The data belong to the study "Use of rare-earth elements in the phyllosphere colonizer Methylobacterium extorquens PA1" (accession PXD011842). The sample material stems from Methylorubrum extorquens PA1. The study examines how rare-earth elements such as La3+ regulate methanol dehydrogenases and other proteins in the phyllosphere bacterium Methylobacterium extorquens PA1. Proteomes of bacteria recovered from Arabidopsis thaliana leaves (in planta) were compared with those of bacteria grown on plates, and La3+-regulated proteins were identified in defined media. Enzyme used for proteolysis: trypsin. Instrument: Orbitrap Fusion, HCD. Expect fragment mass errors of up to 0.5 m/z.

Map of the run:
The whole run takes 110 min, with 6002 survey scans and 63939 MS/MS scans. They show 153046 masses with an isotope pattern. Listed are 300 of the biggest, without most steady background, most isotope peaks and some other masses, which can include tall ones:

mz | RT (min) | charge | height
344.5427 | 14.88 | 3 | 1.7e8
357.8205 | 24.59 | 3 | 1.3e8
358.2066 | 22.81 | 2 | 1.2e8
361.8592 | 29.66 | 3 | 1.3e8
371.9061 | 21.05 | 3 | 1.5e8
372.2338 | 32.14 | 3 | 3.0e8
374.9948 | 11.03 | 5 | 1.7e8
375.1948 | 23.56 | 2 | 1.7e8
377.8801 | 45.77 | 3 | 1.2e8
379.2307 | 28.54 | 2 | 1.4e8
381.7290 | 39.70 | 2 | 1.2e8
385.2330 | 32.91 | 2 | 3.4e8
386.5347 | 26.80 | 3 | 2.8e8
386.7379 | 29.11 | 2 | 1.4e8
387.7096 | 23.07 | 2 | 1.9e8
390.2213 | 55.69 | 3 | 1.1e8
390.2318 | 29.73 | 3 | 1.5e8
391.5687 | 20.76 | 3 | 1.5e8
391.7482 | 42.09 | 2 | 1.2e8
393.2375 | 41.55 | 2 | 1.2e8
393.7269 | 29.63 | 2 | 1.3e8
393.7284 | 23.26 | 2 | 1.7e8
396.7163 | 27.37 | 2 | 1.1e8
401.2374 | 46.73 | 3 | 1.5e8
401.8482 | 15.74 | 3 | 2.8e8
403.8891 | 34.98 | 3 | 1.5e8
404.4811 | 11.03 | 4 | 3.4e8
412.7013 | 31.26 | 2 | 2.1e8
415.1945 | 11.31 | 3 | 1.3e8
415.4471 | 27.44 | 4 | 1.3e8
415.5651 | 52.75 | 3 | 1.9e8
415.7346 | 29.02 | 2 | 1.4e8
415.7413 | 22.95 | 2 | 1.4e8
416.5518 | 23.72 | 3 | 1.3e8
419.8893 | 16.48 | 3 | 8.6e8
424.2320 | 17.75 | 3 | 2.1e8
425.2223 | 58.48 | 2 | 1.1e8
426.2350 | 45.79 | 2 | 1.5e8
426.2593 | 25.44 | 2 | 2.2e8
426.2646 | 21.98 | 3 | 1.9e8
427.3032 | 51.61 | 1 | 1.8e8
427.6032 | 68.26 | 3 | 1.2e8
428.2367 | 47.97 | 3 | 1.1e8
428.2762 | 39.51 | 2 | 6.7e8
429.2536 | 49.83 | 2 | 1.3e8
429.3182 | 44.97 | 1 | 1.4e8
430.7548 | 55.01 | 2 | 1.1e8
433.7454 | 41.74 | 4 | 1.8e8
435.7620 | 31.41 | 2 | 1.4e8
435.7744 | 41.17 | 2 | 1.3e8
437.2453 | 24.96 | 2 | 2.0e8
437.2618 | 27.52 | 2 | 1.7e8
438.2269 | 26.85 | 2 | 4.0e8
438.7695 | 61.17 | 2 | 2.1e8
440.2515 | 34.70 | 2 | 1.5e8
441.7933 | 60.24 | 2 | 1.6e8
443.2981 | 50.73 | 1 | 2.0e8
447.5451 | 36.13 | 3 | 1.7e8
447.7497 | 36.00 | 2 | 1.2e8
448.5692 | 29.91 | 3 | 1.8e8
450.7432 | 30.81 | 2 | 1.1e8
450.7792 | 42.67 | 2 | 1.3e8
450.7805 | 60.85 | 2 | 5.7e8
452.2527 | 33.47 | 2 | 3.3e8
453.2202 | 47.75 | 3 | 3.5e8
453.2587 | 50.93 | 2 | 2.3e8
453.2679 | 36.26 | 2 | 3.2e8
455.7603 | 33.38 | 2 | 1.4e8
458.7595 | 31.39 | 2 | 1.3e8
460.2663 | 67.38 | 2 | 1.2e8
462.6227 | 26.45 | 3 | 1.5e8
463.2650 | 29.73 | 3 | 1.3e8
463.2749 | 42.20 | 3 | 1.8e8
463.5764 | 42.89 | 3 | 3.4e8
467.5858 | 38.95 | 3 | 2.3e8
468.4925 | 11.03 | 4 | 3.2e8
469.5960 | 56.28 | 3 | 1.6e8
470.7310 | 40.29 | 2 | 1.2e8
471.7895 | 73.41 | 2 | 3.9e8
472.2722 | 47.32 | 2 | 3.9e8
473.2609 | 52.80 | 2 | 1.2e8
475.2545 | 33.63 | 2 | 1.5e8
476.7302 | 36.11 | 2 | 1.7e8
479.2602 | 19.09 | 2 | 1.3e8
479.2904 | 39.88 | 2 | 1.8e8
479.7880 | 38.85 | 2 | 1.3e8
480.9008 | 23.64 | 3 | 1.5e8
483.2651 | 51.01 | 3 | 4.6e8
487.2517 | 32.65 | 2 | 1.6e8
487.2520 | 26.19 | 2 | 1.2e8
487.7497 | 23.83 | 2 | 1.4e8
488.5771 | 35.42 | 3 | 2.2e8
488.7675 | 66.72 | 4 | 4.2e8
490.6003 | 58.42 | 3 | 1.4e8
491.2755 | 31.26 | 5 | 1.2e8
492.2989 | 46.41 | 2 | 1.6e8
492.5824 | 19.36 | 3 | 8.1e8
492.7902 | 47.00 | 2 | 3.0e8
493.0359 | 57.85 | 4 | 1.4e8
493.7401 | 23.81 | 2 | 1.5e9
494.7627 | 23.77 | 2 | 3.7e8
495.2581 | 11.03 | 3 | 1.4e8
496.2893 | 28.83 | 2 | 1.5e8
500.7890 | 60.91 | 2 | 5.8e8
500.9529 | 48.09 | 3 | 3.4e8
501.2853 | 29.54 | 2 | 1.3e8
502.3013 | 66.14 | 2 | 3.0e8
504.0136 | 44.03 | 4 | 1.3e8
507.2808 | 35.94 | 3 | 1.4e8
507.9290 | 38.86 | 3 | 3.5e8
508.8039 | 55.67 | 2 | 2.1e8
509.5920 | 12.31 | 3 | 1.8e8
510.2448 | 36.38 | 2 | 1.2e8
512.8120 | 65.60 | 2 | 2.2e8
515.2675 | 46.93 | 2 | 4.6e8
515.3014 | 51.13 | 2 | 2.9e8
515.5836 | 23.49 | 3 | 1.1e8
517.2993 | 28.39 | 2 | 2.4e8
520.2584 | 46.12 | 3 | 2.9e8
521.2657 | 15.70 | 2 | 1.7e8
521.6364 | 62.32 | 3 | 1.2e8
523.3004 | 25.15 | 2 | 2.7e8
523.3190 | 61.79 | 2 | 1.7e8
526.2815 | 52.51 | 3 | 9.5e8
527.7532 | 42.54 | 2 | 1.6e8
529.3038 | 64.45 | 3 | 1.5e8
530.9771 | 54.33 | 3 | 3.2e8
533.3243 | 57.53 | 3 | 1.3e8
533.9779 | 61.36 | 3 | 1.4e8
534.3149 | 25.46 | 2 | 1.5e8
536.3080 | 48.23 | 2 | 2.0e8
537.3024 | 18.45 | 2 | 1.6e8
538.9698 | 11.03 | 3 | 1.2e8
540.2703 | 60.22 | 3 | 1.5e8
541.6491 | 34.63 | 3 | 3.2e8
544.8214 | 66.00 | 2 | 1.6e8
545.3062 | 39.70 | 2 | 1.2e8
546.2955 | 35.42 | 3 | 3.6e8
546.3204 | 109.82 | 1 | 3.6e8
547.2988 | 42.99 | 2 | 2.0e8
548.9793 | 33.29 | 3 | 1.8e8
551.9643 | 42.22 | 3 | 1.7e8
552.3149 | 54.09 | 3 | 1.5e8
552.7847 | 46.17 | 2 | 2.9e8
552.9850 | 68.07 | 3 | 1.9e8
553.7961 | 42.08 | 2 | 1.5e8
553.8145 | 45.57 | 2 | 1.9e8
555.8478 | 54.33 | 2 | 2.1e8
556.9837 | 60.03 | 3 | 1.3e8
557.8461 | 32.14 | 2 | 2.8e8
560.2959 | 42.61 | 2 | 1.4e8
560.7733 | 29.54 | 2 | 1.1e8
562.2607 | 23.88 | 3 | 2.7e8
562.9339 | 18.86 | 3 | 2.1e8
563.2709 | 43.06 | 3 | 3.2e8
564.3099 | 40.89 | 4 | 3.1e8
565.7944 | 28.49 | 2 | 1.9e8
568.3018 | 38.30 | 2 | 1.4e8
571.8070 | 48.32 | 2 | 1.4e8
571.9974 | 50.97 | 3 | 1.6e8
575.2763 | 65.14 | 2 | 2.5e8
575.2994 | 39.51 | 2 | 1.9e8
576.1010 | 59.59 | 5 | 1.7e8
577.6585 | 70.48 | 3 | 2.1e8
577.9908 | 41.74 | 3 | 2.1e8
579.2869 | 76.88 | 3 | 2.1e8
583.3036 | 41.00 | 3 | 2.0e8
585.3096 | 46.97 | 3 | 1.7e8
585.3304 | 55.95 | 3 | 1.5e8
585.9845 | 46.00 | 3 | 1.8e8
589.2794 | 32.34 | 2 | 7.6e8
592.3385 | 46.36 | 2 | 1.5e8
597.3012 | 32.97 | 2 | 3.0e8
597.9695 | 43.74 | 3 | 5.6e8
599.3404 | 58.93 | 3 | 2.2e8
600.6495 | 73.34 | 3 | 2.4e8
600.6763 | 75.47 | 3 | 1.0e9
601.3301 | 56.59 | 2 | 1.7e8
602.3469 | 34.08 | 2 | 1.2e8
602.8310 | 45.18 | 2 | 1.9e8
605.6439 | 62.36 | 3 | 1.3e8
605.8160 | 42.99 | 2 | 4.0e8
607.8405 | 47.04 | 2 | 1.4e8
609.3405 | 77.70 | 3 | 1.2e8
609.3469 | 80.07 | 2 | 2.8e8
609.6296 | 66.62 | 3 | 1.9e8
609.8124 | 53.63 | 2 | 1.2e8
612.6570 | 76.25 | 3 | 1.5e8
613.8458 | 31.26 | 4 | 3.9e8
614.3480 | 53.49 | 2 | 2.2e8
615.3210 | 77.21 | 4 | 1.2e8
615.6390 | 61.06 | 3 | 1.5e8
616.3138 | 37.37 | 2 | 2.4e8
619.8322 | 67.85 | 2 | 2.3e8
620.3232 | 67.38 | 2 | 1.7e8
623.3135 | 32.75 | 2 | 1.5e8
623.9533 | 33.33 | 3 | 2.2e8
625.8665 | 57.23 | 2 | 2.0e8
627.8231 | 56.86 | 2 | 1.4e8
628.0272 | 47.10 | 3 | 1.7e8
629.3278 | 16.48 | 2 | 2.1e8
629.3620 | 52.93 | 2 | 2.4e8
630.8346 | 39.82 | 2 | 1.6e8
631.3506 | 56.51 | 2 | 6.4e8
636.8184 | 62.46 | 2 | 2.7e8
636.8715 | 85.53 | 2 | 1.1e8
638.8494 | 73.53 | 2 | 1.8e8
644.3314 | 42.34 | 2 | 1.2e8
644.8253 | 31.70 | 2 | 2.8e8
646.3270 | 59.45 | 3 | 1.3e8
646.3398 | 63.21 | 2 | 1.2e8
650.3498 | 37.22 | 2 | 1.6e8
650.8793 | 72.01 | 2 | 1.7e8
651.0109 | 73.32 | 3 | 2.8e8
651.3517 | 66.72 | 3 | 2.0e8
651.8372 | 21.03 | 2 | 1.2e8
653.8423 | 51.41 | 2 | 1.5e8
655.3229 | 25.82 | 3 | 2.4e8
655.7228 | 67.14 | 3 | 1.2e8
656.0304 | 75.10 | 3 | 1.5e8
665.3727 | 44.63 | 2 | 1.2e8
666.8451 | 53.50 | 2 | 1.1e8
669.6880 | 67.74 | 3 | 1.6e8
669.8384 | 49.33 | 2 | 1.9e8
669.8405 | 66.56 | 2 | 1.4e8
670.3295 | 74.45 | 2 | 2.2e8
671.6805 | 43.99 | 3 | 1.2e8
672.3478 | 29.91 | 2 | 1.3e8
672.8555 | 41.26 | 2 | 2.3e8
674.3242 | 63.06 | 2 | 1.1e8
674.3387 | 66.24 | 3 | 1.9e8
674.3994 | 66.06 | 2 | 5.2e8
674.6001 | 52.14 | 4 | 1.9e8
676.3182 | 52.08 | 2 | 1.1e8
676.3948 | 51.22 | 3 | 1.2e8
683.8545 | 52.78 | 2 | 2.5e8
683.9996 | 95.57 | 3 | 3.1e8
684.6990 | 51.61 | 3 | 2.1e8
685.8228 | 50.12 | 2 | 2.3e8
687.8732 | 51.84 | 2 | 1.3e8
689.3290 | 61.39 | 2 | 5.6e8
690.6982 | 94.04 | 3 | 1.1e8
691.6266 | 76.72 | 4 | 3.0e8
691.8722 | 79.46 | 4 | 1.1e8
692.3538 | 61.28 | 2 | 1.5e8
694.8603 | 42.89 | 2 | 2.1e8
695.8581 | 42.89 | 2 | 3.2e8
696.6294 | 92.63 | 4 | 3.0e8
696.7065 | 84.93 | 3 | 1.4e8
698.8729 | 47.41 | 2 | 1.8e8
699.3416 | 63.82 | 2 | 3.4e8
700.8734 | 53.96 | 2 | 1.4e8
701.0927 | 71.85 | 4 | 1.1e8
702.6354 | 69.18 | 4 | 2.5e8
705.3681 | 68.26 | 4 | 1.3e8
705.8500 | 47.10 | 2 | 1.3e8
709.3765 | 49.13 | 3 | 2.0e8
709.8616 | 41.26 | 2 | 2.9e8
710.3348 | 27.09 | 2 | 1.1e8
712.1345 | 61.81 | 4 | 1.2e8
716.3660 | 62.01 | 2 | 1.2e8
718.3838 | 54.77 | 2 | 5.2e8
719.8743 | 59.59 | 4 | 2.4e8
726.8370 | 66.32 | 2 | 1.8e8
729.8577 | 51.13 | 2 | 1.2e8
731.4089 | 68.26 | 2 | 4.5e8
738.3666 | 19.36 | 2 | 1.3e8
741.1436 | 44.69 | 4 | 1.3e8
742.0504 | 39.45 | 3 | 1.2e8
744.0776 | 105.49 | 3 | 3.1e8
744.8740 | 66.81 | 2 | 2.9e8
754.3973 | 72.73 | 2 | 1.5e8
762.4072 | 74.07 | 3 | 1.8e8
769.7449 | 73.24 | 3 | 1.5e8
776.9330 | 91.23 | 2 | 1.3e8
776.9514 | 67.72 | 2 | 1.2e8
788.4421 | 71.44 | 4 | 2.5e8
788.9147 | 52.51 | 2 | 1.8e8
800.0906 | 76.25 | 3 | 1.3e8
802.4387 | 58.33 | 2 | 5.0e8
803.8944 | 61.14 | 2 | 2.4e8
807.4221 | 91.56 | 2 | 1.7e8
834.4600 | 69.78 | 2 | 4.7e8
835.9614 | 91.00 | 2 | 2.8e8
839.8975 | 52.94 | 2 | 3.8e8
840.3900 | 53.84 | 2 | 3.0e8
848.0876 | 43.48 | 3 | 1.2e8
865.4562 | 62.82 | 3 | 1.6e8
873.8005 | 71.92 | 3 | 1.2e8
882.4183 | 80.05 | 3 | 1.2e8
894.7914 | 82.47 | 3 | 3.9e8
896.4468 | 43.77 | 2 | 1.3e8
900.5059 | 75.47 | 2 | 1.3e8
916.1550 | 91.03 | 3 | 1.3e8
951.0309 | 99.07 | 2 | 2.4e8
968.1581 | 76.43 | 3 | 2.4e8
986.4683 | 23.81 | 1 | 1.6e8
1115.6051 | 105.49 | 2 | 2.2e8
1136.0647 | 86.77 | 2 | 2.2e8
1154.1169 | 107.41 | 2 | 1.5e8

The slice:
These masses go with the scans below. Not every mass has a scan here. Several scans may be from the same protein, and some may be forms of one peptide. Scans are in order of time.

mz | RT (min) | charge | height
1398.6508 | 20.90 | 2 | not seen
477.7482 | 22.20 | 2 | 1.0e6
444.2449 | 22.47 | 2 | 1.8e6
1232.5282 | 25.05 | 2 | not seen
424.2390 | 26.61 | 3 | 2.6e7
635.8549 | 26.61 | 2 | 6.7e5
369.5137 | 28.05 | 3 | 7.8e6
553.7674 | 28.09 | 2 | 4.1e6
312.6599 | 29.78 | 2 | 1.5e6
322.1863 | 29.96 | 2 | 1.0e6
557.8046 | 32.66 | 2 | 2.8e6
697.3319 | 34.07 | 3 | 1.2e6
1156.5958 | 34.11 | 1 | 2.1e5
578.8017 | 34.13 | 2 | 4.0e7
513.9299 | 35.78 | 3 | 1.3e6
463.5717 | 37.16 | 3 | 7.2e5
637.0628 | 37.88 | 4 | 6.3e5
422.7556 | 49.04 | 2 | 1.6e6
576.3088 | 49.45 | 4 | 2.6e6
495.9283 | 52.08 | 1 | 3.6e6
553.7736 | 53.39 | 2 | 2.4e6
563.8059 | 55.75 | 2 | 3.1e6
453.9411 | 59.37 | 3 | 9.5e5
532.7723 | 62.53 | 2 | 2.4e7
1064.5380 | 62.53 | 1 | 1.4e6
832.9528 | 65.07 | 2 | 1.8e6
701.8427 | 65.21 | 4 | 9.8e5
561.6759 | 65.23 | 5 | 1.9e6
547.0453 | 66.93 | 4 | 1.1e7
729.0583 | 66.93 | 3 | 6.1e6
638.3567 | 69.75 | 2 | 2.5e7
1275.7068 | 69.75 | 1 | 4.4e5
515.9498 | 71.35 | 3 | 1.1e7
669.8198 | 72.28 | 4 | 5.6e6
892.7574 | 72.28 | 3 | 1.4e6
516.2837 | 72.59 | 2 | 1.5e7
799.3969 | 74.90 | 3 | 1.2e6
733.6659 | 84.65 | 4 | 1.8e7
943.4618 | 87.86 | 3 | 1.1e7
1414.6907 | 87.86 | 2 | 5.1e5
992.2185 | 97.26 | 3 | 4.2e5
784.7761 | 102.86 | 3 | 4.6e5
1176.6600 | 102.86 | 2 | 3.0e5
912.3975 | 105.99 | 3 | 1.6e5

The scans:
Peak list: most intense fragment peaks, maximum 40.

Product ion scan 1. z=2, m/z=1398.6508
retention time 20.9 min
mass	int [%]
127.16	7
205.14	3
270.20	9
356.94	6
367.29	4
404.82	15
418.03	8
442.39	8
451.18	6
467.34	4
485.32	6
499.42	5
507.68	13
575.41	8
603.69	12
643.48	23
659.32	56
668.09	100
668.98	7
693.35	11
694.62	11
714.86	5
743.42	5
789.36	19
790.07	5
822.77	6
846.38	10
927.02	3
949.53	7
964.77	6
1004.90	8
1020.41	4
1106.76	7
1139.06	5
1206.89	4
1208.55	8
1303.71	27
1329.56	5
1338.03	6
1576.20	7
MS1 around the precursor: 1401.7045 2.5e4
Fragment ions: no assignments
Shortlist: no peptide assigned

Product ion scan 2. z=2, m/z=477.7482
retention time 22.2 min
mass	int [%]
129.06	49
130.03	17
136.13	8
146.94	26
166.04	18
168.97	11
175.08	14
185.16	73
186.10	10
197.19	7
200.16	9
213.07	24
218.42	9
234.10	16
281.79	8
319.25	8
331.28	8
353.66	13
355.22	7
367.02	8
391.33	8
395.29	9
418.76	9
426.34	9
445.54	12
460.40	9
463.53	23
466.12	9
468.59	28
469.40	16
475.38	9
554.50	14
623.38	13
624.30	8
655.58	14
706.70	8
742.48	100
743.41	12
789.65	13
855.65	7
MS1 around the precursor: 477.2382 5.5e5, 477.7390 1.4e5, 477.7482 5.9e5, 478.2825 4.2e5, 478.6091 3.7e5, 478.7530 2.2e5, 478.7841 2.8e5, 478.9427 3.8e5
Fragment ions: 175.08 y1, 391.33 y3, 554.50 y4, 655.58 y5, 742.48 y6, 855.65 y7, 213.07 b2, 319.25 y5-H2O++, 185.16 a2, 136.13 Imm-Y, 743.41 y6 isotope
Shortlist:
- VLSTYSER, 99%
Source protein: Adenine deaminase (ade, A0AAX3WAQ3, Methylorubrum extorquens)

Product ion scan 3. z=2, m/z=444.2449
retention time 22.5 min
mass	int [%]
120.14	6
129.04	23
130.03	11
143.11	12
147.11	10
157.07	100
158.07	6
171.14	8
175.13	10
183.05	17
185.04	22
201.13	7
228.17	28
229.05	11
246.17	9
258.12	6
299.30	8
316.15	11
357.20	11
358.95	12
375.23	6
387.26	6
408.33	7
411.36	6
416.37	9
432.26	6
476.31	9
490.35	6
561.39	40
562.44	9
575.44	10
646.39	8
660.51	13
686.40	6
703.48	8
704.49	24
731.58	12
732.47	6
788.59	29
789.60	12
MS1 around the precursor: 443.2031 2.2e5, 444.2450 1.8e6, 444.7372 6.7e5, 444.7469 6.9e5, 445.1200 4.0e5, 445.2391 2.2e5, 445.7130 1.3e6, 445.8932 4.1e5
Fragment ions: 147.11 y1, 246.17 y2, 375.23 y3, 490.35 y4, 561.39 y5, 660.51 y6, 731.58 y7, 788.59 y8, 157.07 b2, 228.17 b3, 299.30 a4, 129.04 a2 or y1-H2O, 357.20 y3-H2O or y7-H2O++, 562.44 y5 isotope, 732.47 y7 isotope, 789.60 y8 isotope
Shortlist:
- VGAVADEVK, 99%
Source protein: Adenine deaminase (ade, A0AAX3WAQ3, Methylorubrum extorquens)

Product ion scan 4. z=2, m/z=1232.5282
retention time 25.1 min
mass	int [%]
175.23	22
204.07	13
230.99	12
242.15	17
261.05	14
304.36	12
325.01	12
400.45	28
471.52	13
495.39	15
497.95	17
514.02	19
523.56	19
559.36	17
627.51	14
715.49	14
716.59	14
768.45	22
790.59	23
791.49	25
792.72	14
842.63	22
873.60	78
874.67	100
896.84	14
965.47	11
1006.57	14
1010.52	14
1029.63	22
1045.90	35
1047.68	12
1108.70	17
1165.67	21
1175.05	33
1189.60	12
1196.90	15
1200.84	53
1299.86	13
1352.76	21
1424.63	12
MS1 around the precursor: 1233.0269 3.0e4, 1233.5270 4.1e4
Fragment ions: no assignments
Shortlist: unknown

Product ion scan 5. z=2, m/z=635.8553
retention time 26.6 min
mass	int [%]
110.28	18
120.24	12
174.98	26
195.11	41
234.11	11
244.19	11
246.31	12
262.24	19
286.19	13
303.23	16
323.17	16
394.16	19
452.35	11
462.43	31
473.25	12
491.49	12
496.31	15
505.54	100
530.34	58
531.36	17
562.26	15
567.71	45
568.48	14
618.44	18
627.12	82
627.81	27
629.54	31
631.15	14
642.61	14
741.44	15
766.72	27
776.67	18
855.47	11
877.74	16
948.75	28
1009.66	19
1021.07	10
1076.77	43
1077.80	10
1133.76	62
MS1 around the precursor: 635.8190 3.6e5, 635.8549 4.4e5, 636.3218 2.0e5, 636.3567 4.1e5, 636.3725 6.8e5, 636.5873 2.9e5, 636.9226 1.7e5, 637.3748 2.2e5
Fragment ions: 174.98 y1, 303.23 y2, 776.67 y7, 877.74 y8, 948.75 y9, 1076.77 y11, 1133.76 y12, 567.71 y12++, 195.11 b2, 323.17 b4, 394.16 b5, 855.47 b10, 286.19 y2-NH3, 234.11 b3-H2O, 627.12 p-H2O++, 120.24 Imm-F, 1077.80 y11 isotope
Shortlist:
- HGGAATAAAFLKR, 99%
Source protein: Probable cytosol aminopeptidase (pepA, A9VXD6, Methylorubrum extorquens)

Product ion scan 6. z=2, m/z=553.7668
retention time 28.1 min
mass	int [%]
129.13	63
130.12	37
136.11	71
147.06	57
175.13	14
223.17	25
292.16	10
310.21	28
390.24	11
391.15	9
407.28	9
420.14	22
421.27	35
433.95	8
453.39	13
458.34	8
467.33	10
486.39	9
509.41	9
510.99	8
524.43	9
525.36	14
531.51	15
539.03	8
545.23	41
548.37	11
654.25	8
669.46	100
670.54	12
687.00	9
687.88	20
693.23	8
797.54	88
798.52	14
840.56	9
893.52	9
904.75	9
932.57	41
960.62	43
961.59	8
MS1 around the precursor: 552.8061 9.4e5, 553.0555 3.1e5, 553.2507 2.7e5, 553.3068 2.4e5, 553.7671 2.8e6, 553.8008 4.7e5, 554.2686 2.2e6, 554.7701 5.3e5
Fragment ions: 147.06 y1, 310.21 y2, 407.28 b3, 669.46 b5, 797.54 b6, 960.62 b7, 129.13 y1-H2O, 292.16 y2-H2O, 390.24 b3-NH3, 223.17 a2, 545.23 p-H2O++, 136.11 Imm-Y, 670.54 b5 isotope, 798.52 b6 isotope, 961.59 b7 isotope
Shortlist:
- SYRFDQYK, 99%
Source protein: Probable cytosol aminopeptidase (pepA, A9VXD6, Methylorubrum extorquens)

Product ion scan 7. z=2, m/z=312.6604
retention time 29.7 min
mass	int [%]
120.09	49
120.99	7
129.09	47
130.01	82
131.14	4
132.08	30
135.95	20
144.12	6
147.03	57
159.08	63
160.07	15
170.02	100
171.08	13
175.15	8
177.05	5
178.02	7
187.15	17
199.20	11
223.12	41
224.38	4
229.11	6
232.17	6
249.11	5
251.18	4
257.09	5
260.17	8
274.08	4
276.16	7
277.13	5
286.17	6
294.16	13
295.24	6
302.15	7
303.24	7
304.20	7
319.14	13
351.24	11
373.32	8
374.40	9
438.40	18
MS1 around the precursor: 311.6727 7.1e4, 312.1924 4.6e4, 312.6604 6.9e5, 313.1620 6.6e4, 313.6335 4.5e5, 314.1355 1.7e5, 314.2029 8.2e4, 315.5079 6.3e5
Fragment ions: no assignments
Shortlist: none found

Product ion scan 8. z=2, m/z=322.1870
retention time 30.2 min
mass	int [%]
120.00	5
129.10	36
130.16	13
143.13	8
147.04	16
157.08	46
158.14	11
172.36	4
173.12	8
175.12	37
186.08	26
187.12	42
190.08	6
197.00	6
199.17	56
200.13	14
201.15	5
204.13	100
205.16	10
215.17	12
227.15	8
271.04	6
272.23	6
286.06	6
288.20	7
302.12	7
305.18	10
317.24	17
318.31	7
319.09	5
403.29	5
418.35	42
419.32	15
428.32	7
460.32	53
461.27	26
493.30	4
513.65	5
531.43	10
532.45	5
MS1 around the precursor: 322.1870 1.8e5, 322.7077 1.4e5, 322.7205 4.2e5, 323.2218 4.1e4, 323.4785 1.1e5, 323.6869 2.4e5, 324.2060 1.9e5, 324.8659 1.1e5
Fragment ions: no assignments
Shortlist: no confident match

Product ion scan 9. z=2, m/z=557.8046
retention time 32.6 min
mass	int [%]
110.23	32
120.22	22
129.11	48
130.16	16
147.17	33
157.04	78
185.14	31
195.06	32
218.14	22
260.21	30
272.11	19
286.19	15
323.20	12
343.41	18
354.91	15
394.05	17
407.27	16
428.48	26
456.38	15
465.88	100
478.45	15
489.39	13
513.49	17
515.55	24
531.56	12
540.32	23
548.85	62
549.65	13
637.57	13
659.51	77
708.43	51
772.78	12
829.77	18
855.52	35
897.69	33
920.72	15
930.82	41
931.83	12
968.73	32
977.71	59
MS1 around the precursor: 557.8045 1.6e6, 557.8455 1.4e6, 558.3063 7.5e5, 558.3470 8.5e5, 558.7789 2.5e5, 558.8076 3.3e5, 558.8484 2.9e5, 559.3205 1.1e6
Compared with scan 5, this peptide measures about 156.10 Da lighter. Shared peaks include that scan's b2, b4, b5 and b10. Shifted by that mass, divided by the ion's charge: scan 5's y2 to 147.17 (y1 here), y11 to 920.72 (y10 here), y12 to 977.71 (y11 here), y12++ to 489.39 (y11++ here).
Fragment ions: 147.17 y1, 260.21 y2, 407.27 y3, 478.45 y4, 920.72 y10, 977.71 y11, 489.39 y11++, 195.06 b2, 323.20 b4, 394.05 b5, 637.57 b8, 708.43 b9, 354.91 b9++, 855.52 b10, 428.48 b10++, 968.73 b11, 129.11 y1-H2O, 548.85 p-H2O++, 120.22 Imm-F
Shortlist:
- HGGAATAAAFLK, 99%
Source protein: Probable cytosol aminopeptidase (pepA, A9VXD6, Methylorubrum extorquens)

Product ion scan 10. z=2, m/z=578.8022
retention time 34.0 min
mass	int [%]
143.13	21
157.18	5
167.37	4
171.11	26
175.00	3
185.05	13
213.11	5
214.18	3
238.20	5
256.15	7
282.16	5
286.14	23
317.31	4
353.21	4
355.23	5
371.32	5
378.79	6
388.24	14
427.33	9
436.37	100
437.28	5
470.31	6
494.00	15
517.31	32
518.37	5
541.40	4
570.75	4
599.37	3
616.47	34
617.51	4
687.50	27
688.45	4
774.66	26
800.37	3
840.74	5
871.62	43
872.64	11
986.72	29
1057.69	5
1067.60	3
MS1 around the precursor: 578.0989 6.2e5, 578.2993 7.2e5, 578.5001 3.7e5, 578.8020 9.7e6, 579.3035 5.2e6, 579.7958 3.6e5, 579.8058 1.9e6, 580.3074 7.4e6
Fragment ions: 317.31 y3, 388.24 y4, 517.31 y5, 616.47 y6, 687.50 y7, 774.66 y8, 871.62 y9, 436.37 y9++, 986.72 y10, 494.00 y10++, 1057.69 y11, 171.11 b2, 286.14 b3, 470.31 b5, 541.40 b6, 840.74 b9, 157.18 y1-H2O, 371.32 y4-NH3, 599.37 y6-NH3, 427.33 y9-H2O++, 143.13 a2, 355.23 a4, 518.37 y5 isotope, 617.51 y6 isotope, 688.45 y7 isotope, 872.64 y9 isotope
Shortlist:
- VADPSAVEAAAR, 99%
Source protein: Probable cytosol aminopeptidase (pepA, A9VXD6, Methylorubrum extorquens)

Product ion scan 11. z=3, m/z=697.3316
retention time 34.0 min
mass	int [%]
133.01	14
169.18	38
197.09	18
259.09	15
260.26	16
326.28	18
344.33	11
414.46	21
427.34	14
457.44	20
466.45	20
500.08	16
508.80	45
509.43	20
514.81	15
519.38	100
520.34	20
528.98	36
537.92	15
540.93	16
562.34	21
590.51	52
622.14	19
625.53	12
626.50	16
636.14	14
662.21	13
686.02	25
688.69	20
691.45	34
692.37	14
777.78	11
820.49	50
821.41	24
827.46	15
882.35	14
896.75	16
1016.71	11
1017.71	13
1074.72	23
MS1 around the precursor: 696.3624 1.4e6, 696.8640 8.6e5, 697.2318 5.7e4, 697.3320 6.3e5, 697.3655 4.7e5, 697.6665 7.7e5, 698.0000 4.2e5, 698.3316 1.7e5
Fragment ions: 519.38 y4, 590.51 y5, 691.45 y6, 820.49 y7, 1016.71 y9, 508.80 y9++, 562.34 b4, 827.46 b7, 414.46 b7++, 1074.72 b9, 537.92 b9++, 636.14 b11++, 500.08 y9-H2O++, 528.98 b9-H2O++, 260.26 y4++ or b2-NH3, 520.34 y4 isotope, 692.37 y6 isotope, 821.41 y7 isotope
Shortlist:
- IYREPPASC(+57.02)PVETAPSC(+57.02)R, 90%
Source protein: Uncharacterized protein (KEC54_06745, A0AAX3WL47, Methylorubrum extorquens)

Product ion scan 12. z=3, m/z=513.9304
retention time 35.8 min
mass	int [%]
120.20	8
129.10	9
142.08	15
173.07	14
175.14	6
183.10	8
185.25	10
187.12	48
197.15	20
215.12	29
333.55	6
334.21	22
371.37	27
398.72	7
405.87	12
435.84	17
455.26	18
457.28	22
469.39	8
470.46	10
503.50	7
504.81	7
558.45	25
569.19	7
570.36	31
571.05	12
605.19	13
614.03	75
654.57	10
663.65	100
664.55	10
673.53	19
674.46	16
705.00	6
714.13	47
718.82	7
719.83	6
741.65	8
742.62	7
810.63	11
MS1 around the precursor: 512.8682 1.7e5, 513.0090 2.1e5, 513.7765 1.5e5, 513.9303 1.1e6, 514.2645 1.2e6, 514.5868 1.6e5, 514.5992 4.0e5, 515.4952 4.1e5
Fragment ions: 175.14 y1, 457.28 y4, 558.45 y5, 673.53 y6, 810.63 y7, 405.87 y7++, 470.46 y8++, 570.36 y10++, 614.03 y11++, 663.65 y12++, 714.13 y13++, 215.12 b2, 504.81 y9-H2O++, 705.00 y13-H2O++, 197.15 b2-H2O, 187.12 a2
Shortlist:
- ITVSLSEHDTPQGR, 99%
Source protein: histidine kinase (KEC54_10320, A0AAX3WKC2, Methylorubrum extorquens)

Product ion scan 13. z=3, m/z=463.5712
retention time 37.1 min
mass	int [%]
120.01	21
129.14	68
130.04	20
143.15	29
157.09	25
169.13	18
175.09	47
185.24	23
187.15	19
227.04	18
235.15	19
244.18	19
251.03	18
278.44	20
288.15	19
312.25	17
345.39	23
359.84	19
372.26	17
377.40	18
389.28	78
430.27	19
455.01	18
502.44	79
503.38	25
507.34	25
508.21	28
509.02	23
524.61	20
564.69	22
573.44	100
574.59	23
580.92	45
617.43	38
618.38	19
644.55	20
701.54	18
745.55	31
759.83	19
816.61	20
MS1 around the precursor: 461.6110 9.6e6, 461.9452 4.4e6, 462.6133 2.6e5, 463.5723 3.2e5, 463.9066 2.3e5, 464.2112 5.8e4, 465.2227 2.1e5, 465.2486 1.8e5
Fragment ions: 175.09 y1, 288.15 y2, 389.28 y3, 502.44 y4, 573.44 y5, 644.55 y6, 701.54 y7, 244.18 b2, 187.15 b3++, 617.43 b5, 745.55 b7, 816.61 b8, 372.26 y3-NH3, 503.38 y4 isotope, 574.59 y5 isotope, 618.38 b5 isotope
Shortlist:
- KDEDEAGAALTLR, 99%
Source protein: Probable cytosol aminopeptidase (pepA, A9VXD6, Methylorubrum extorquens)

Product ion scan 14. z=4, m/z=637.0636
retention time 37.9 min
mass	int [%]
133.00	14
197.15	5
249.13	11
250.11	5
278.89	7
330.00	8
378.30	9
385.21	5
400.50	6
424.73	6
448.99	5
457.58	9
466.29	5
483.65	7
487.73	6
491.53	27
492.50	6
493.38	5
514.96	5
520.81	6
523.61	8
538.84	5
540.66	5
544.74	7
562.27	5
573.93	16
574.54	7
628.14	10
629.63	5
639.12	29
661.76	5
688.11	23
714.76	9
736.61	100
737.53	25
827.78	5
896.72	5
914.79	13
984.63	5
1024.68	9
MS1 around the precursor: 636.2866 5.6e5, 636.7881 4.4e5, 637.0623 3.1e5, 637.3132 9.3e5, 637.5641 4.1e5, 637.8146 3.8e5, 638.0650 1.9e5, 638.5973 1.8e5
Fragment ions: 487.73 y8++, 523.61 y9++, 688.11 y12++, 736.61 y13++, 491.53 y13+++, 544.74 y14+++, 562.27 b4, 330.00 b5++, 457.58 b8++, 249.13 a2, 573.93 y10++ or y15+++
Shortlist:
- IYREPPASC(+57.02)PVETAPSC(+57.02)RLEGR, 90%
Source protein: Uncharacterized protein (KEC54_06745, A0AAX3WL47, Methylorubrum extorquens)

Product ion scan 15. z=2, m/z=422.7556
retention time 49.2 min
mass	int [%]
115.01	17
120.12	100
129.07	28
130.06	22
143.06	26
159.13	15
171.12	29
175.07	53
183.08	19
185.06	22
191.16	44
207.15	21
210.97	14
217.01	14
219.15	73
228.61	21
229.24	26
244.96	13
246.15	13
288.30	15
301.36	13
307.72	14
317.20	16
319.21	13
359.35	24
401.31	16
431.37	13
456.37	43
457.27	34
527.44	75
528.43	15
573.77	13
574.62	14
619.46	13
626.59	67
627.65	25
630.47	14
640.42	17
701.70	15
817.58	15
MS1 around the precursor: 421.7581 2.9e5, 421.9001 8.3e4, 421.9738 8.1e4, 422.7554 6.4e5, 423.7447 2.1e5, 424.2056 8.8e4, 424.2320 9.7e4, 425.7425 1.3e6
Fragment ions: 175.07 y1, 246.15 y2, 359.35 y3, 456.37 y4, 527.44 y5, 626.59 y6, 219.15 b2, 191.16 a2, 528.43 y5 isotope, 627.65 y6 isotope
Shortlist:
- FAVAPLAR, 99%
Source protein: Adenine deaminase (ade, A0AAX3WAQ3, Methylorubrum extorquens)

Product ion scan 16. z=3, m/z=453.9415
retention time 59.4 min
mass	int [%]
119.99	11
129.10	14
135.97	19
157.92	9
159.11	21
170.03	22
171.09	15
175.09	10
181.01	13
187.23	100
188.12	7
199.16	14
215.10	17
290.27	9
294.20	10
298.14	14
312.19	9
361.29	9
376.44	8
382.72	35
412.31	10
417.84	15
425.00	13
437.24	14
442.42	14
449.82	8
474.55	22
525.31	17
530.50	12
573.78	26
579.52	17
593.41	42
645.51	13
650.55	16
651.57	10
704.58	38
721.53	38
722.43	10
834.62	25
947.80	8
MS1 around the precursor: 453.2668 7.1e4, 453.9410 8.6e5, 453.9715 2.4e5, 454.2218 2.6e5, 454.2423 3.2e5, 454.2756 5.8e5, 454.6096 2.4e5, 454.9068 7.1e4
Fragment ions: 175.09 y1, 442.42 y4, 579.52 y5, 290.27 y5++, 650.55 y6, 721.53 y7, 361.29 y7++, 834.62 y8, 417.84 y8++, 947.80 y9, 474.55 y9++, 525.31 y10++, 573.78 y11++, 215.10 b2, 312.19 b3, 593.41 b12++, 294.20 b3-H2O, 187.23 a2, 382.72 y11+++ or b8-H2O++, 722.43 y7 isotope
Shortlist:
- TLPTILAAHGLPR, 99%
Source protein: ATP-binding cassette domain-containing protein (KEC54_07805, A0AAX3WIN4, Methylorubrum extorquens)

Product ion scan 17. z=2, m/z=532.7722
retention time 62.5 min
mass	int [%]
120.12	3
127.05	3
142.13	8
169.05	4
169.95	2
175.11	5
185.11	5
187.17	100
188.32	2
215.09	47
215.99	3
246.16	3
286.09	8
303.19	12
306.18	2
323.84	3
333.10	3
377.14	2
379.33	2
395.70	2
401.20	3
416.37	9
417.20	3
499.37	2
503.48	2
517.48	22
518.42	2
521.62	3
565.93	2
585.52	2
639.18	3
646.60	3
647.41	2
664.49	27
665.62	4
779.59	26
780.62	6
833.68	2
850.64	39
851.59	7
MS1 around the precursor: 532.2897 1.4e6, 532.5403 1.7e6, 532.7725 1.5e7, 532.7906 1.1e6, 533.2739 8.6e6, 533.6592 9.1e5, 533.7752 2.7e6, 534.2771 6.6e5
Fragment ions: 175.11 y1, 246.16 y2, 303.19 y3, 416.37 y4, 517.48 y5, 664.49 y6, 779.59 y7, 850.64 y8, 215.09 b2, 401.20 b4, 499.37 y5-H2O, 187.17 a2, 120.12 Imm-F, 417.20 y4 isotope, 518.42 y5 isotope, 665.62 y6 isotope, 780.62 y7 isotope, 851.59 y8 isotope
Shortlist:
- DVADFTLGAR, 99%
Source protein: Probable cytosol aminopeptidase (pepA, A9VXD6, Methylorubrum extorquens)

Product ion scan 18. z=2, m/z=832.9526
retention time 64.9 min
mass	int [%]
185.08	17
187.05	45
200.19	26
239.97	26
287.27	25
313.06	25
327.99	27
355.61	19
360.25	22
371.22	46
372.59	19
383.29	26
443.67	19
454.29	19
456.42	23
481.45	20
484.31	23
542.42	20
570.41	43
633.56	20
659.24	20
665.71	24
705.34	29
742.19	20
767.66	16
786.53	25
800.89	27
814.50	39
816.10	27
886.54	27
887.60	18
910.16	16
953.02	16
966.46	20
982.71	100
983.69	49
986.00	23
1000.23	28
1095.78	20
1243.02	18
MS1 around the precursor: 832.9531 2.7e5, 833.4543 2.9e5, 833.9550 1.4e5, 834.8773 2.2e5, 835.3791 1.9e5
Fragment ions: 814.50 y8, 982.71 y10, 1095.78 y11, 200.19 b2, 287.27 b3, 570.41 b6, 454.29 b5-NH3, 542.42 a6, 983.69 y10 isotope
Shortlist:
- AQSALVLPAPAGVEADR, 90%
Source protein: Probable cytosol aminopeptidase (pepA, A9VXD6, Methylorubrum extorquens)

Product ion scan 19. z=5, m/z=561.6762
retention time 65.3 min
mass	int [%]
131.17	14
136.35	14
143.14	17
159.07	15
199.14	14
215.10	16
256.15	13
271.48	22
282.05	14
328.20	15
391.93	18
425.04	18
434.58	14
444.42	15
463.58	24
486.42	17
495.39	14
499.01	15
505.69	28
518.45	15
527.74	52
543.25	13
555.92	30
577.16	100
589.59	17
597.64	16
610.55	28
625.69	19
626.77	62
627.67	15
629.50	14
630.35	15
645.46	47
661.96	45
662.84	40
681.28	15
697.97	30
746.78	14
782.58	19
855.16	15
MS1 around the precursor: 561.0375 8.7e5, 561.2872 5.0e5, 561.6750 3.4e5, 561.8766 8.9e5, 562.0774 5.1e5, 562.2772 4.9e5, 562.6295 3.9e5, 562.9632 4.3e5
Fragment ions: 645.46 y6, 782.58 y7, 391.93 y7++, 499.01 y9++, 527.74 y10++, 577.16 y11++, 626.77 y12++, 661.96 y13++, 159.07 b2, 131.17 a2
Shortlist:
- SAGGMEDMKGDMGGSAAVVGTLHALASRK, 90%
Source protein: Probable cytosol aminopeptidase (pepA, A9VXD6, Methylorubrum extorquens)

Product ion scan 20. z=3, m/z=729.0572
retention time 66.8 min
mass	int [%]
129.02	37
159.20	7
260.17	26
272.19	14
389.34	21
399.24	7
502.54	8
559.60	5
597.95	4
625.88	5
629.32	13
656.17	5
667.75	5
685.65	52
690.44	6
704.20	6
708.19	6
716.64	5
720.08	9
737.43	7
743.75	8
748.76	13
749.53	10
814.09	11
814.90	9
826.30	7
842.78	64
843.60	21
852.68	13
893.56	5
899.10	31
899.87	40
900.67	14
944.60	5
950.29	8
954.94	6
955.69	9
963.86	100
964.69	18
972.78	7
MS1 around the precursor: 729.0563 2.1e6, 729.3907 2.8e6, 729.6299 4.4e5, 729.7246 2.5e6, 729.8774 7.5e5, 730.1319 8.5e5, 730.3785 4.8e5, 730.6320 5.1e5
Fragment ions: 272.19 y2, 720.08 y14++, 748.76 y15++, 814.09 y16++, 842.78 y17++, 899.10 y18++, 963.86 y19++, 685.65 y20+++, 260.17 b2, 389.34 b3, 502.54 b4, 559.60 b5, 690.44 b6
Shortlist:
- MKEIGMGALLAVAQGSAREPR, 90%
Source protein: Probable cytosol aminopeptidase (pepA, A9VXD6, Methylorubrum extorquens)

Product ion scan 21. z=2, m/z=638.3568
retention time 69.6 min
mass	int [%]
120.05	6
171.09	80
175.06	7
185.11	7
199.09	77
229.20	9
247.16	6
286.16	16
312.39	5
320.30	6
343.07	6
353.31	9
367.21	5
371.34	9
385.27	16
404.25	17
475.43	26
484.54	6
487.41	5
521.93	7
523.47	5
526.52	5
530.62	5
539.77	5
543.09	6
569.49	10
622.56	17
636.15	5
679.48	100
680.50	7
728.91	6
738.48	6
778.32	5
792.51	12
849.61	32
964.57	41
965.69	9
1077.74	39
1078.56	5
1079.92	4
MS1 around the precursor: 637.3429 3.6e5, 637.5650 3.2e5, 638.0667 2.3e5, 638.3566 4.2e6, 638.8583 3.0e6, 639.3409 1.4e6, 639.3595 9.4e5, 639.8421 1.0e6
Fragment ions: 175.06 y1, 404.25 y4, 475.43 y5, 622.56 y6, 679.48 y7, 792.51 y8, 849.61 y9, 964.57 y10, 1077.74 y11, 199.09 b2, 312.39 b3, 484.54 b5, 229.20 y2-NH3, 171.09 a2, 569.49 a6, 120.05 Imm-F, 680.50 y7 isotope, 965.69 y10 isotope, 1078.56 y11 isotope
Shortlist:
- VVIDGLGFAASAR, 99%
Source protein: Probable cytosol aminopeptidase (pepA, A9VXD6, Methylorubrum extorquens)

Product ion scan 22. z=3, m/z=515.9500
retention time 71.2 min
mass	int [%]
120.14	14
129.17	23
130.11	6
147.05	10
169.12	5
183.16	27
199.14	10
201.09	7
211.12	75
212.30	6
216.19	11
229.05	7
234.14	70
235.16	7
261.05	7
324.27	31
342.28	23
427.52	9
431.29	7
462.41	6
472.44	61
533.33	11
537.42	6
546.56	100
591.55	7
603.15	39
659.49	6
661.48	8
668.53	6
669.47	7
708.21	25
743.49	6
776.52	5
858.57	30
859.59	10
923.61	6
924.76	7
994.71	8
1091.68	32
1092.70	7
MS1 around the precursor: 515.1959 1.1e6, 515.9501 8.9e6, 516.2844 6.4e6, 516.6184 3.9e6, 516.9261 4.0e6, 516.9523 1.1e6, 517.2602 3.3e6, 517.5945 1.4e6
Fragment ions: 147.05 y1, 234.14 y2, 533.33 y5, 661.48 y6, 776.52 y7, 923.61 y8, 994.71 y9, 1091.68 y10, 546.56 y10++, 603.15 y11++, 659.49 y12++, 708.21 y13++, 472.44 y13+++, 229.05 b2, 342.28 b3, 129.17 y1-H2O, 216.19 y2-H2O, 537.42 y10-H2O++, 211.12 b2-H2O, 324.27 b3-H2O, 201.09 a2, 120.14 Imm-F, 1092.70 y10 isotope
Shortlist:
- MPLIPAFDKAIDSK, 99%
Source protein: Probable cytosol aminopeptidase (pepA, A9VXD6, Methylorubrum extorquens)

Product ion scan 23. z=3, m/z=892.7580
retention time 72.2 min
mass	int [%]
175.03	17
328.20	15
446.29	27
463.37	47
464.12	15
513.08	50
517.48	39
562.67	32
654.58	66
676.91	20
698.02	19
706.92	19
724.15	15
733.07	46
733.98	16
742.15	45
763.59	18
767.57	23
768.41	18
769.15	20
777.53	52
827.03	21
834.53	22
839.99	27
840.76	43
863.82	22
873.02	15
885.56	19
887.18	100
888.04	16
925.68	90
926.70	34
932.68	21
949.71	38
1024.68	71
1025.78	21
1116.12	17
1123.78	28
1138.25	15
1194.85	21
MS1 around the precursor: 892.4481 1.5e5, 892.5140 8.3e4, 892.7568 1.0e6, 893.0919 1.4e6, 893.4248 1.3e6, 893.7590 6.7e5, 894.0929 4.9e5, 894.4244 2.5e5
Compared with scan 19, this peptide measures about 128.09 Da lighter. Shifted by that mass, divided by the ion's charge: scan 19's y6 to 517.48 (y5 here), y7 to 654.58 (y6 here), y10++ to 463.37 (y9++ here), y11++ to 513.08 (y10++ here), y12++ to 562.67 (y11++ here).
Fragment ions: 446.29 y4, 517.48 y5, 654.58 y6, 767.57 y7, 925.68 y9, 463.37 y9++, 1024.68 y10, 513.08 y10++, 1123.78 y11, 562.67 y11++, 1194.85 y12, 676.91 y14++, 885.56 y19++, 949.71 y20++, 863.82 y27+++, 742.15 b16++, 777.53 b17++, 827.03 b18++, 1116.12 b24++, 733.07 b16-H2O++, 887.18 p-H2O+++, 926.70 y9 isotope, 1025.78 y10 isotope
Shortlist:
- SAGGMEDMKGDMGGSAAVVGTLHALASR, 90%
Source protein: Probable cytosol aminopeptidase (pepA, A9VXD6, Methylorubrum extorquens)

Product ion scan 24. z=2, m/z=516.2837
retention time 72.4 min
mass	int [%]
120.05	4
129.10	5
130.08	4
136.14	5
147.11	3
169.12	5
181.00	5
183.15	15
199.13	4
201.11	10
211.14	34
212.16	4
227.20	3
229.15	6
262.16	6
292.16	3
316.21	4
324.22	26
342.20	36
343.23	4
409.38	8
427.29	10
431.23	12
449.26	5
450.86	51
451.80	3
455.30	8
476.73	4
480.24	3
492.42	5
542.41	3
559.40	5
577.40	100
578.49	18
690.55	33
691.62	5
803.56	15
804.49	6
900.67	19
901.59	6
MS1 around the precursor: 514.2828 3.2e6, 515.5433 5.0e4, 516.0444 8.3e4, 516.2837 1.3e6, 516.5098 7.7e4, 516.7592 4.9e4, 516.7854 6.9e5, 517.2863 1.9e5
Compared with scan 22, the neutral mass is about 514.28 Da lighter. The peaks in common include scan 22's b2, b3 and y1. Moved by the same mass, divided by the ion's charge: scan 22's y7 to 262.16 (y2 here), y8 to 409.38 (y3 here), y9 to 480.24 (y4 here), y10 to 577.40 (y5 here), y13++ to 450.86 (y8++ here).
Fragment ions: 147.11 y1, 262.16 y2, 409.38 y3, 480.24 y4, 577.40 y5, 690.55 y6, 803.56 y7, 900.67 y8, 450.86 y8++, 229.15 b2, 342.20 b3, 455.30 b4, 129.10 y1-H2O, 559.40 y5-H2O, 211.14 b2-H2O, 324.22 b3-H2O, 201.11 a2, 427.29 a4, 120.05 Imm-F, 578.49 y5 isotope, 691.62 y6 isotope, 804.49 y7 isotope, 901.59 y8 isotope
Shortlist:
- MPLIPAFDK, 99%
Source protein: Probable cytosol aminopeptidase (pepA, A9VXD6, Methylorubrum extorquens)

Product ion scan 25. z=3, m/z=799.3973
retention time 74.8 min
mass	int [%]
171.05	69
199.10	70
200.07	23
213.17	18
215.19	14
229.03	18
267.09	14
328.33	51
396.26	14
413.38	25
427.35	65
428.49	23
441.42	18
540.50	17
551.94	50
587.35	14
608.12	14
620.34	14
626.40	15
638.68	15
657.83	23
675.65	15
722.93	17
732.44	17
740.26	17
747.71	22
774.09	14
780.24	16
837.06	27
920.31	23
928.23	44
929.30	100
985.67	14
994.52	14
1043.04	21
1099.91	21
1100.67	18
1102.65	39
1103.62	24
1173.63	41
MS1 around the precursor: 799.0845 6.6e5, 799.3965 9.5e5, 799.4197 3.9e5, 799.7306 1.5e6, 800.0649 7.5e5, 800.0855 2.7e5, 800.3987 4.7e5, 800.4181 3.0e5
Fragment ions: 441.42 y3, 626.40 y6, 1102.65 y10, 551.94 y10++, 1173.63 y11, 587.35 y11++, 722.93 y14++, 780.24 y15++, 837.06 y16++, 929.30 y18++, 985.67 y19++, 1043.04 y20++, 1099.91 y21++, 199.10 b2, 427.35 b4, 540.50 b5, 171.05 a2, 428.49 b4 isotope, 1103.62 y10 isotope
Shortlist:
- VVIDLPSLDDGVAPESYGAGHER, 90%
Source protein: histidine kinase (KEC54_10320, A0AAX3WKC2, Methylorubrum extorquens)

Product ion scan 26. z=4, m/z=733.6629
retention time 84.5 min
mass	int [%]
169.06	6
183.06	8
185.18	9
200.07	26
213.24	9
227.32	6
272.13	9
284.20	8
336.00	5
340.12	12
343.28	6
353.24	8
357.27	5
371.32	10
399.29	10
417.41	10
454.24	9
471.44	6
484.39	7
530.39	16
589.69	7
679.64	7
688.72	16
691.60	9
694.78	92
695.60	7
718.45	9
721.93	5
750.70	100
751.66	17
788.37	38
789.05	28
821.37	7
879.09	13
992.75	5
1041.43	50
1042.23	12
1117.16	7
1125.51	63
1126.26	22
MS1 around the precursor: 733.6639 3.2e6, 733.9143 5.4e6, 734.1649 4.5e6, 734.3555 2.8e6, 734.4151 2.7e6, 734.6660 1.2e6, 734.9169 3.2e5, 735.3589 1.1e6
Fragment ions: 691.60 y6, 879.09 y16++, 992.75 y19++, 1041.43 y20++, 694.78 y20+++, 718.45 y21+++, 1125.51 y22++, 750.70 y22+++, 788.37 y23+++, 821.37 y24+++, 200.07 b2, 471.44 b5, 272.13 y2-H2O, 530.39 y4-NH3, 183.06 b2-NH3, 340.12 b4-H2O, 454.24 b5-NH3, 679.64 b15-H2O++, 688.72 b15++ or y20-H2O+++
Shortlist:
- AQSALVLPAPAGVEADRLVVIGLGSEKDR, 90%
Source protein: Probable cytosol aminopeptidase (pepA, A9VXD6, Methylorubrum extorquens)

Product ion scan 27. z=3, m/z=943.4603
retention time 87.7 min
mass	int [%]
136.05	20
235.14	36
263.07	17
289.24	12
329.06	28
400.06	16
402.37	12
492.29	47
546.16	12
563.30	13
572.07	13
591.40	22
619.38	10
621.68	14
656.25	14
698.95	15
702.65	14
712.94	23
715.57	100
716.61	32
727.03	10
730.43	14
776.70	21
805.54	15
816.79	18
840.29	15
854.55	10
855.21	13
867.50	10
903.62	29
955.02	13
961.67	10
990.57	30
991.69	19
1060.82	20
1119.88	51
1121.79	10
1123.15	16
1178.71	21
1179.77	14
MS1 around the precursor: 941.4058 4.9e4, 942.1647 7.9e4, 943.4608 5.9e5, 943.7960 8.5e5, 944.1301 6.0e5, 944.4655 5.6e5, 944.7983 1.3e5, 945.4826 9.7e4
Fragment ions: 289.24 y2, 402.37 y3, 715.57 y6, 903.62 y8, 990.57 y9, 1121.79 y10, 1178.71 y11, 1119.88 y21++, 492.29 b4, 591.40 b5, 656.25 b11++, 776.70 b14++, 854.55 b16++, 235.14 a2, 716.61 y6 isotope, 991.69 y9 isotope, 1179.77 y11 isotope
Shortlist:
- YVNDVPWAHLDIAGVGMSSTPSEINR, 99%
Source protein: Probable cytosol aminopeptidase (pepA, A9VXD6, Methylorubrum extorquens)

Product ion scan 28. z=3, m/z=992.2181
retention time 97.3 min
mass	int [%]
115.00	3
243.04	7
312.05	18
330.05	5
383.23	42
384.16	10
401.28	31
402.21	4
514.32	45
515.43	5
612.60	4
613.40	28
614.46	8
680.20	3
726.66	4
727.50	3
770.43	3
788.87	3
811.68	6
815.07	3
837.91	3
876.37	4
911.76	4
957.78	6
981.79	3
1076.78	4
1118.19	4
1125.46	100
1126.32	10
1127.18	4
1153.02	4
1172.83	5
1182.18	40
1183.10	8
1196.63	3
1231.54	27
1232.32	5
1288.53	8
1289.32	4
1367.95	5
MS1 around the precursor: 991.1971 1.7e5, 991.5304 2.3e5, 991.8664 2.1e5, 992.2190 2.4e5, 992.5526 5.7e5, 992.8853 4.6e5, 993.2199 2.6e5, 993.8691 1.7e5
Fragment ions: 1076.78 y21++, 1125.46 y22++, 1231.54 y24++, 911.76 y27+++, 115.00 b1, 243.04 b2, 330.05 b3, 401.28 b4, 514.32 b5, 613.40 b6, 726.66 b7, 312.05 b3-H2O, 383.23 b4-H2O, 384.16 b4-H2O isotope, 402.21 b4 isotope, 515.43 b5 isotope, 614.46 b6 isotope
Shortlist:
- (+43.01)-AQSALVLPAPAGVEADRLVVIGLGSEKDR, 40%
Source protein: Probable cytosol aminopeptidase (pepA, A9VXD6, Methylorubrum extorquens), if the peptide is right

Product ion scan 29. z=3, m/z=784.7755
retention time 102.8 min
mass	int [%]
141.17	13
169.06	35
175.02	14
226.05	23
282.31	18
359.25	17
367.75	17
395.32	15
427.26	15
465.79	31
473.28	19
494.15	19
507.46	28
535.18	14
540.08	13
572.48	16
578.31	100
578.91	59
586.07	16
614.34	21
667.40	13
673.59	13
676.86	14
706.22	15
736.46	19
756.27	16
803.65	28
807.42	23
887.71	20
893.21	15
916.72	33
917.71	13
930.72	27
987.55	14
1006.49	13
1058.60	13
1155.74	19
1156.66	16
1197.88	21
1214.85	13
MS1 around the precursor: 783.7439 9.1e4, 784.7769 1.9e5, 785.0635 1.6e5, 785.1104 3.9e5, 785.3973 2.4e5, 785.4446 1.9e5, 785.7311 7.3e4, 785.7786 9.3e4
Fragment ions: 359.25 y3, 473.28 y4, 572.48 y5, 673.59 y6, 930.72 y8, 465.79 y8++, 987.55 y9, 1058.60 y10, 1155.74 y11, 578.31 y11++, 803.65 b8, 916.72 b9, 1197.88 b12, 395.32 a4, 917.71 b9 isotope, 1156.66 y11 isotope
Shortlist:
- LPDPVPALIPALPAGPC(+57.02)TVNAIR, 99%
Source protein: Adenine deaminase (ade, A0AAX3WAQ3, Methylorubrum extorquens)

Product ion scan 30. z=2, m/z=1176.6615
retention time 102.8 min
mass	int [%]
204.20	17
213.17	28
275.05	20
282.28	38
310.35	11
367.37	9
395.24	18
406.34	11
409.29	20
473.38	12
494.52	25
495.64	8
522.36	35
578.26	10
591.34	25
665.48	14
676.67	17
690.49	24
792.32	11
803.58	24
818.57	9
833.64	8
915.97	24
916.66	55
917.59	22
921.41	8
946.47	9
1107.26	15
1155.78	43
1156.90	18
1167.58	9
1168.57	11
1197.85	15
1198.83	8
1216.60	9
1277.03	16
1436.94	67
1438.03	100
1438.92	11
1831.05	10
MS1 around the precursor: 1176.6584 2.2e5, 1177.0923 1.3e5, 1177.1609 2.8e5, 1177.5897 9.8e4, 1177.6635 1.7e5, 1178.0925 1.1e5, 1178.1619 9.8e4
The same neutral mass as scan 29, in a different charge state and at about the same time. The peaks in common include that scan's b8, b9, b12, y4, y11 and y11++.
Fragment ions: 473.38 y4, 833.64 y7, 1155.78 y11, 578.26 y11++, 1436.94 y14, 1831.05 y18, 915.97 y18++, 522.36 b5, 690.49 b7, 803.58 b8, 916.66 b9, 1197.85 b12, 406.34 b4-NH3, 395.24 a4, 1167.58 p-H2O++, 1168.57 p-NH3++, 917.59 b9 isotope, 1156.90 y11 isotope, 1198.83 b12 isotope
Shortlist:
- LPDPVPALIPALPAGPC(+57.02)TVNAIR, 90%
Source protein: Adenine deaminase (ade, A0AAX3WAQ3, Methylorubrum extorquens)

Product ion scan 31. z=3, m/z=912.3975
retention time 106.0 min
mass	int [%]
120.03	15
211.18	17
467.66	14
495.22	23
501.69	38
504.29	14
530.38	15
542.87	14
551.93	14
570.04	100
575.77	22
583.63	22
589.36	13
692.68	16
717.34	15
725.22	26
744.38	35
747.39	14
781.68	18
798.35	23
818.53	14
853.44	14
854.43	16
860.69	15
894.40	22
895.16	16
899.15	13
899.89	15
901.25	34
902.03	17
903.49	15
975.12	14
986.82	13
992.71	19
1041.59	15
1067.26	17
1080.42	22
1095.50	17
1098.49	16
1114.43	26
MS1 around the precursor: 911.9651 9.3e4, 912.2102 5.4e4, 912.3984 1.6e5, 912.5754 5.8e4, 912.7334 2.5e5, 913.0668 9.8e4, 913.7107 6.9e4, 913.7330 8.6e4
Fragment ions: no assignments
Shortlist: unidentified

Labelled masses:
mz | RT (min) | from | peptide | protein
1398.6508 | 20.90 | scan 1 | unassigned | -
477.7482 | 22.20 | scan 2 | VLSTYSER | ade
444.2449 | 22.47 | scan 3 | VGAVADEVK | ade
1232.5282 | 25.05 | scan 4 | unassigned | -
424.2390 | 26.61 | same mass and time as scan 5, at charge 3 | HGGAATAAAFLKR | pepA
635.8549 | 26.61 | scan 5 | HGGAATAAAFLKR | pepA
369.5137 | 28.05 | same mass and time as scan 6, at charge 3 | SYRFDQYK | pepA
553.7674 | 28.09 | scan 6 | SYRFDQYK | pepA
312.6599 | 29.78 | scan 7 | unassigned | -
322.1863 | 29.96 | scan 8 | unassigned | -
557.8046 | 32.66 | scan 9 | HGGAATAAAFLK | pepA
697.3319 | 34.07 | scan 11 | IYREPPASC(+57.02)PVETAPSC(+57.02)R | Uncharacterized protein (A0AAX3WL47)
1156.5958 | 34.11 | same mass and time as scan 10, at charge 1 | VADPSAVEAAAR | pepA
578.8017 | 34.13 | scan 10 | VADPSAVEAAAR | pepA
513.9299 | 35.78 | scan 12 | ITVSLSEHDTPQGR | histidine kinase (A0AAX3WKC2)
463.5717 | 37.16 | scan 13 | KDEDEAGAALTLR | pepA
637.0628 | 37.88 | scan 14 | IYREPPASC(+57.02)PVETAPSC(+57.02)RLEGR | Uncharacterized protein (A0AAX3WL47)
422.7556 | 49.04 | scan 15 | FAVAPLAR | ade
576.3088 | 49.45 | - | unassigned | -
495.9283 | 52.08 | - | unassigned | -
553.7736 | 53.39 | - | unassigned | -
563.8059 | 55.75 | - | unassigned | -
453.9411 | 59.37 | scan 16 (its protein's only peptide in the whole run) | TLPTILAAHGLPR | ATP-binding cassette domain-containing protein (A0AAX3WIN4) (rests on one peptide)
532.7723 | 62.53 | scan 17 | DVADFTLGAR | pepA
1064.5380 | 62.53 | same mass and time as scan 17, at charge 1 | DVADFTLGAR | pepA
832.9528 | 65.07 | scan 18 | AQSALVLPAPAGVEADR | pepA
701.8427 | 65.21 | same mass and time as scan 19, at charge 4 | SAGGMEDMKGDMGGSAAVVGTLHALASRK | pepA
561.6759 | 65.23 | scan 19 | SAGGMEDMKGDMGGSAAVVGTLHALASRK | pepA
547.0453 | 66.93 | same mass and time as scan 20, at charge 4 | MKEIGMGALLAVAQGSAREPR | pepA
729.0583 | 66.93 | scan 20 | MKEIGMGALLAVAQGSAREPR | pepA
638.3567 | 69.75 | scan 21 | VVIDGLGFAASAR | pepA
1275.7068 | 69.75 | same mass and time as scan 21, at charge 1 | VVIDGLGFAASAR | pepA
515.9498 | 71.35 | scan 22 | MPLIPAFDKAIDSK | pepA
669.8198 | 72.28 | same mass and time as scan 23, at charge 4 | SAGGMEDMKGDMGGSAAVVGTLHALASR | pepA
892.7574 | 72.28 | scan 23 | SAGGMEDMKGDMGGSAAVVGTLHALASR | pepA
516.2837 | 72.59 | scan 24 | MPLIPAFDK | pepA
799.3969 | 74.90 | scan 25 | VVIDLPSLDDGVAPESYGAGHER | histidine kinase (A0AAX3WKC2)
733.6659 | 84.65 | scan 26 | AQSALVLPAPAGVEADRLVVIGLGSEKDR | pepA
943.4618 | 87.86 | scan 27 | YVNDVPWAHLDIAGVGMSSTPSEINR | pepA
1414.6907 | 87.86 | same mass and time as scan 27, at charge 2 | YVNDVPWAHLDIAGVGMSSTPSEINR | pepA
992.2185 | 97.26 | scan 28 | (+43.01)-AQSALVLPAPAGVEADRLVVIGLGSEKDR (only a guess) | pepA, if the peptide is right
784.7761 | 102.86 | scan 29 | LPDPVPALIPALPAGPC(+57.02)TVNAIR | ade
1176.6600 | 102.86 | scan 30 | LPDPVPALIPALPAGPC(+57.02)TVNAIR | ade
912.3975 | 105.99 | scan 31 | unassigned | -

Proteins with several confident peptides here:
- Scans 2, 3, 15, 29 and 30: 4 peptides of Adenine deaminase (ade, A0AAX3WAQ3, Methylorubrum extorquens). These scans cover residues 9-16, 40-47, 400-422 and 542-550 of its 601 residues.
- Scans 5, 6, 9, 10, 13, 17, 18, 19, 20, 21, 22, 23, 24, 26 and 27: 15 peptides of Probable cytosol aminopeptidase (pepA, A9VXD6, Methylorubrum extorquens). These scans cover residues 60-88, 111-133, 136-143, 147-171, 221-241, 276-304, 414-427 and 438-476 of its 497 residues. Scan 28 may belong here too.
- Scans 11 and 14: 2 peptides of Uncharacterized protein (KEC54_06745, A0AAX3WL47, Methylorubrum extorquens). These scans cover residues 89-110 of its 110 residues.
- Scans 12 and 25: 2 peptides of histidine kinase (KEC54_10320, A0AAX3WKC2, Methylorubrum extorquens). These scans cover residues 440-453 and 519-541 of its 545 residues.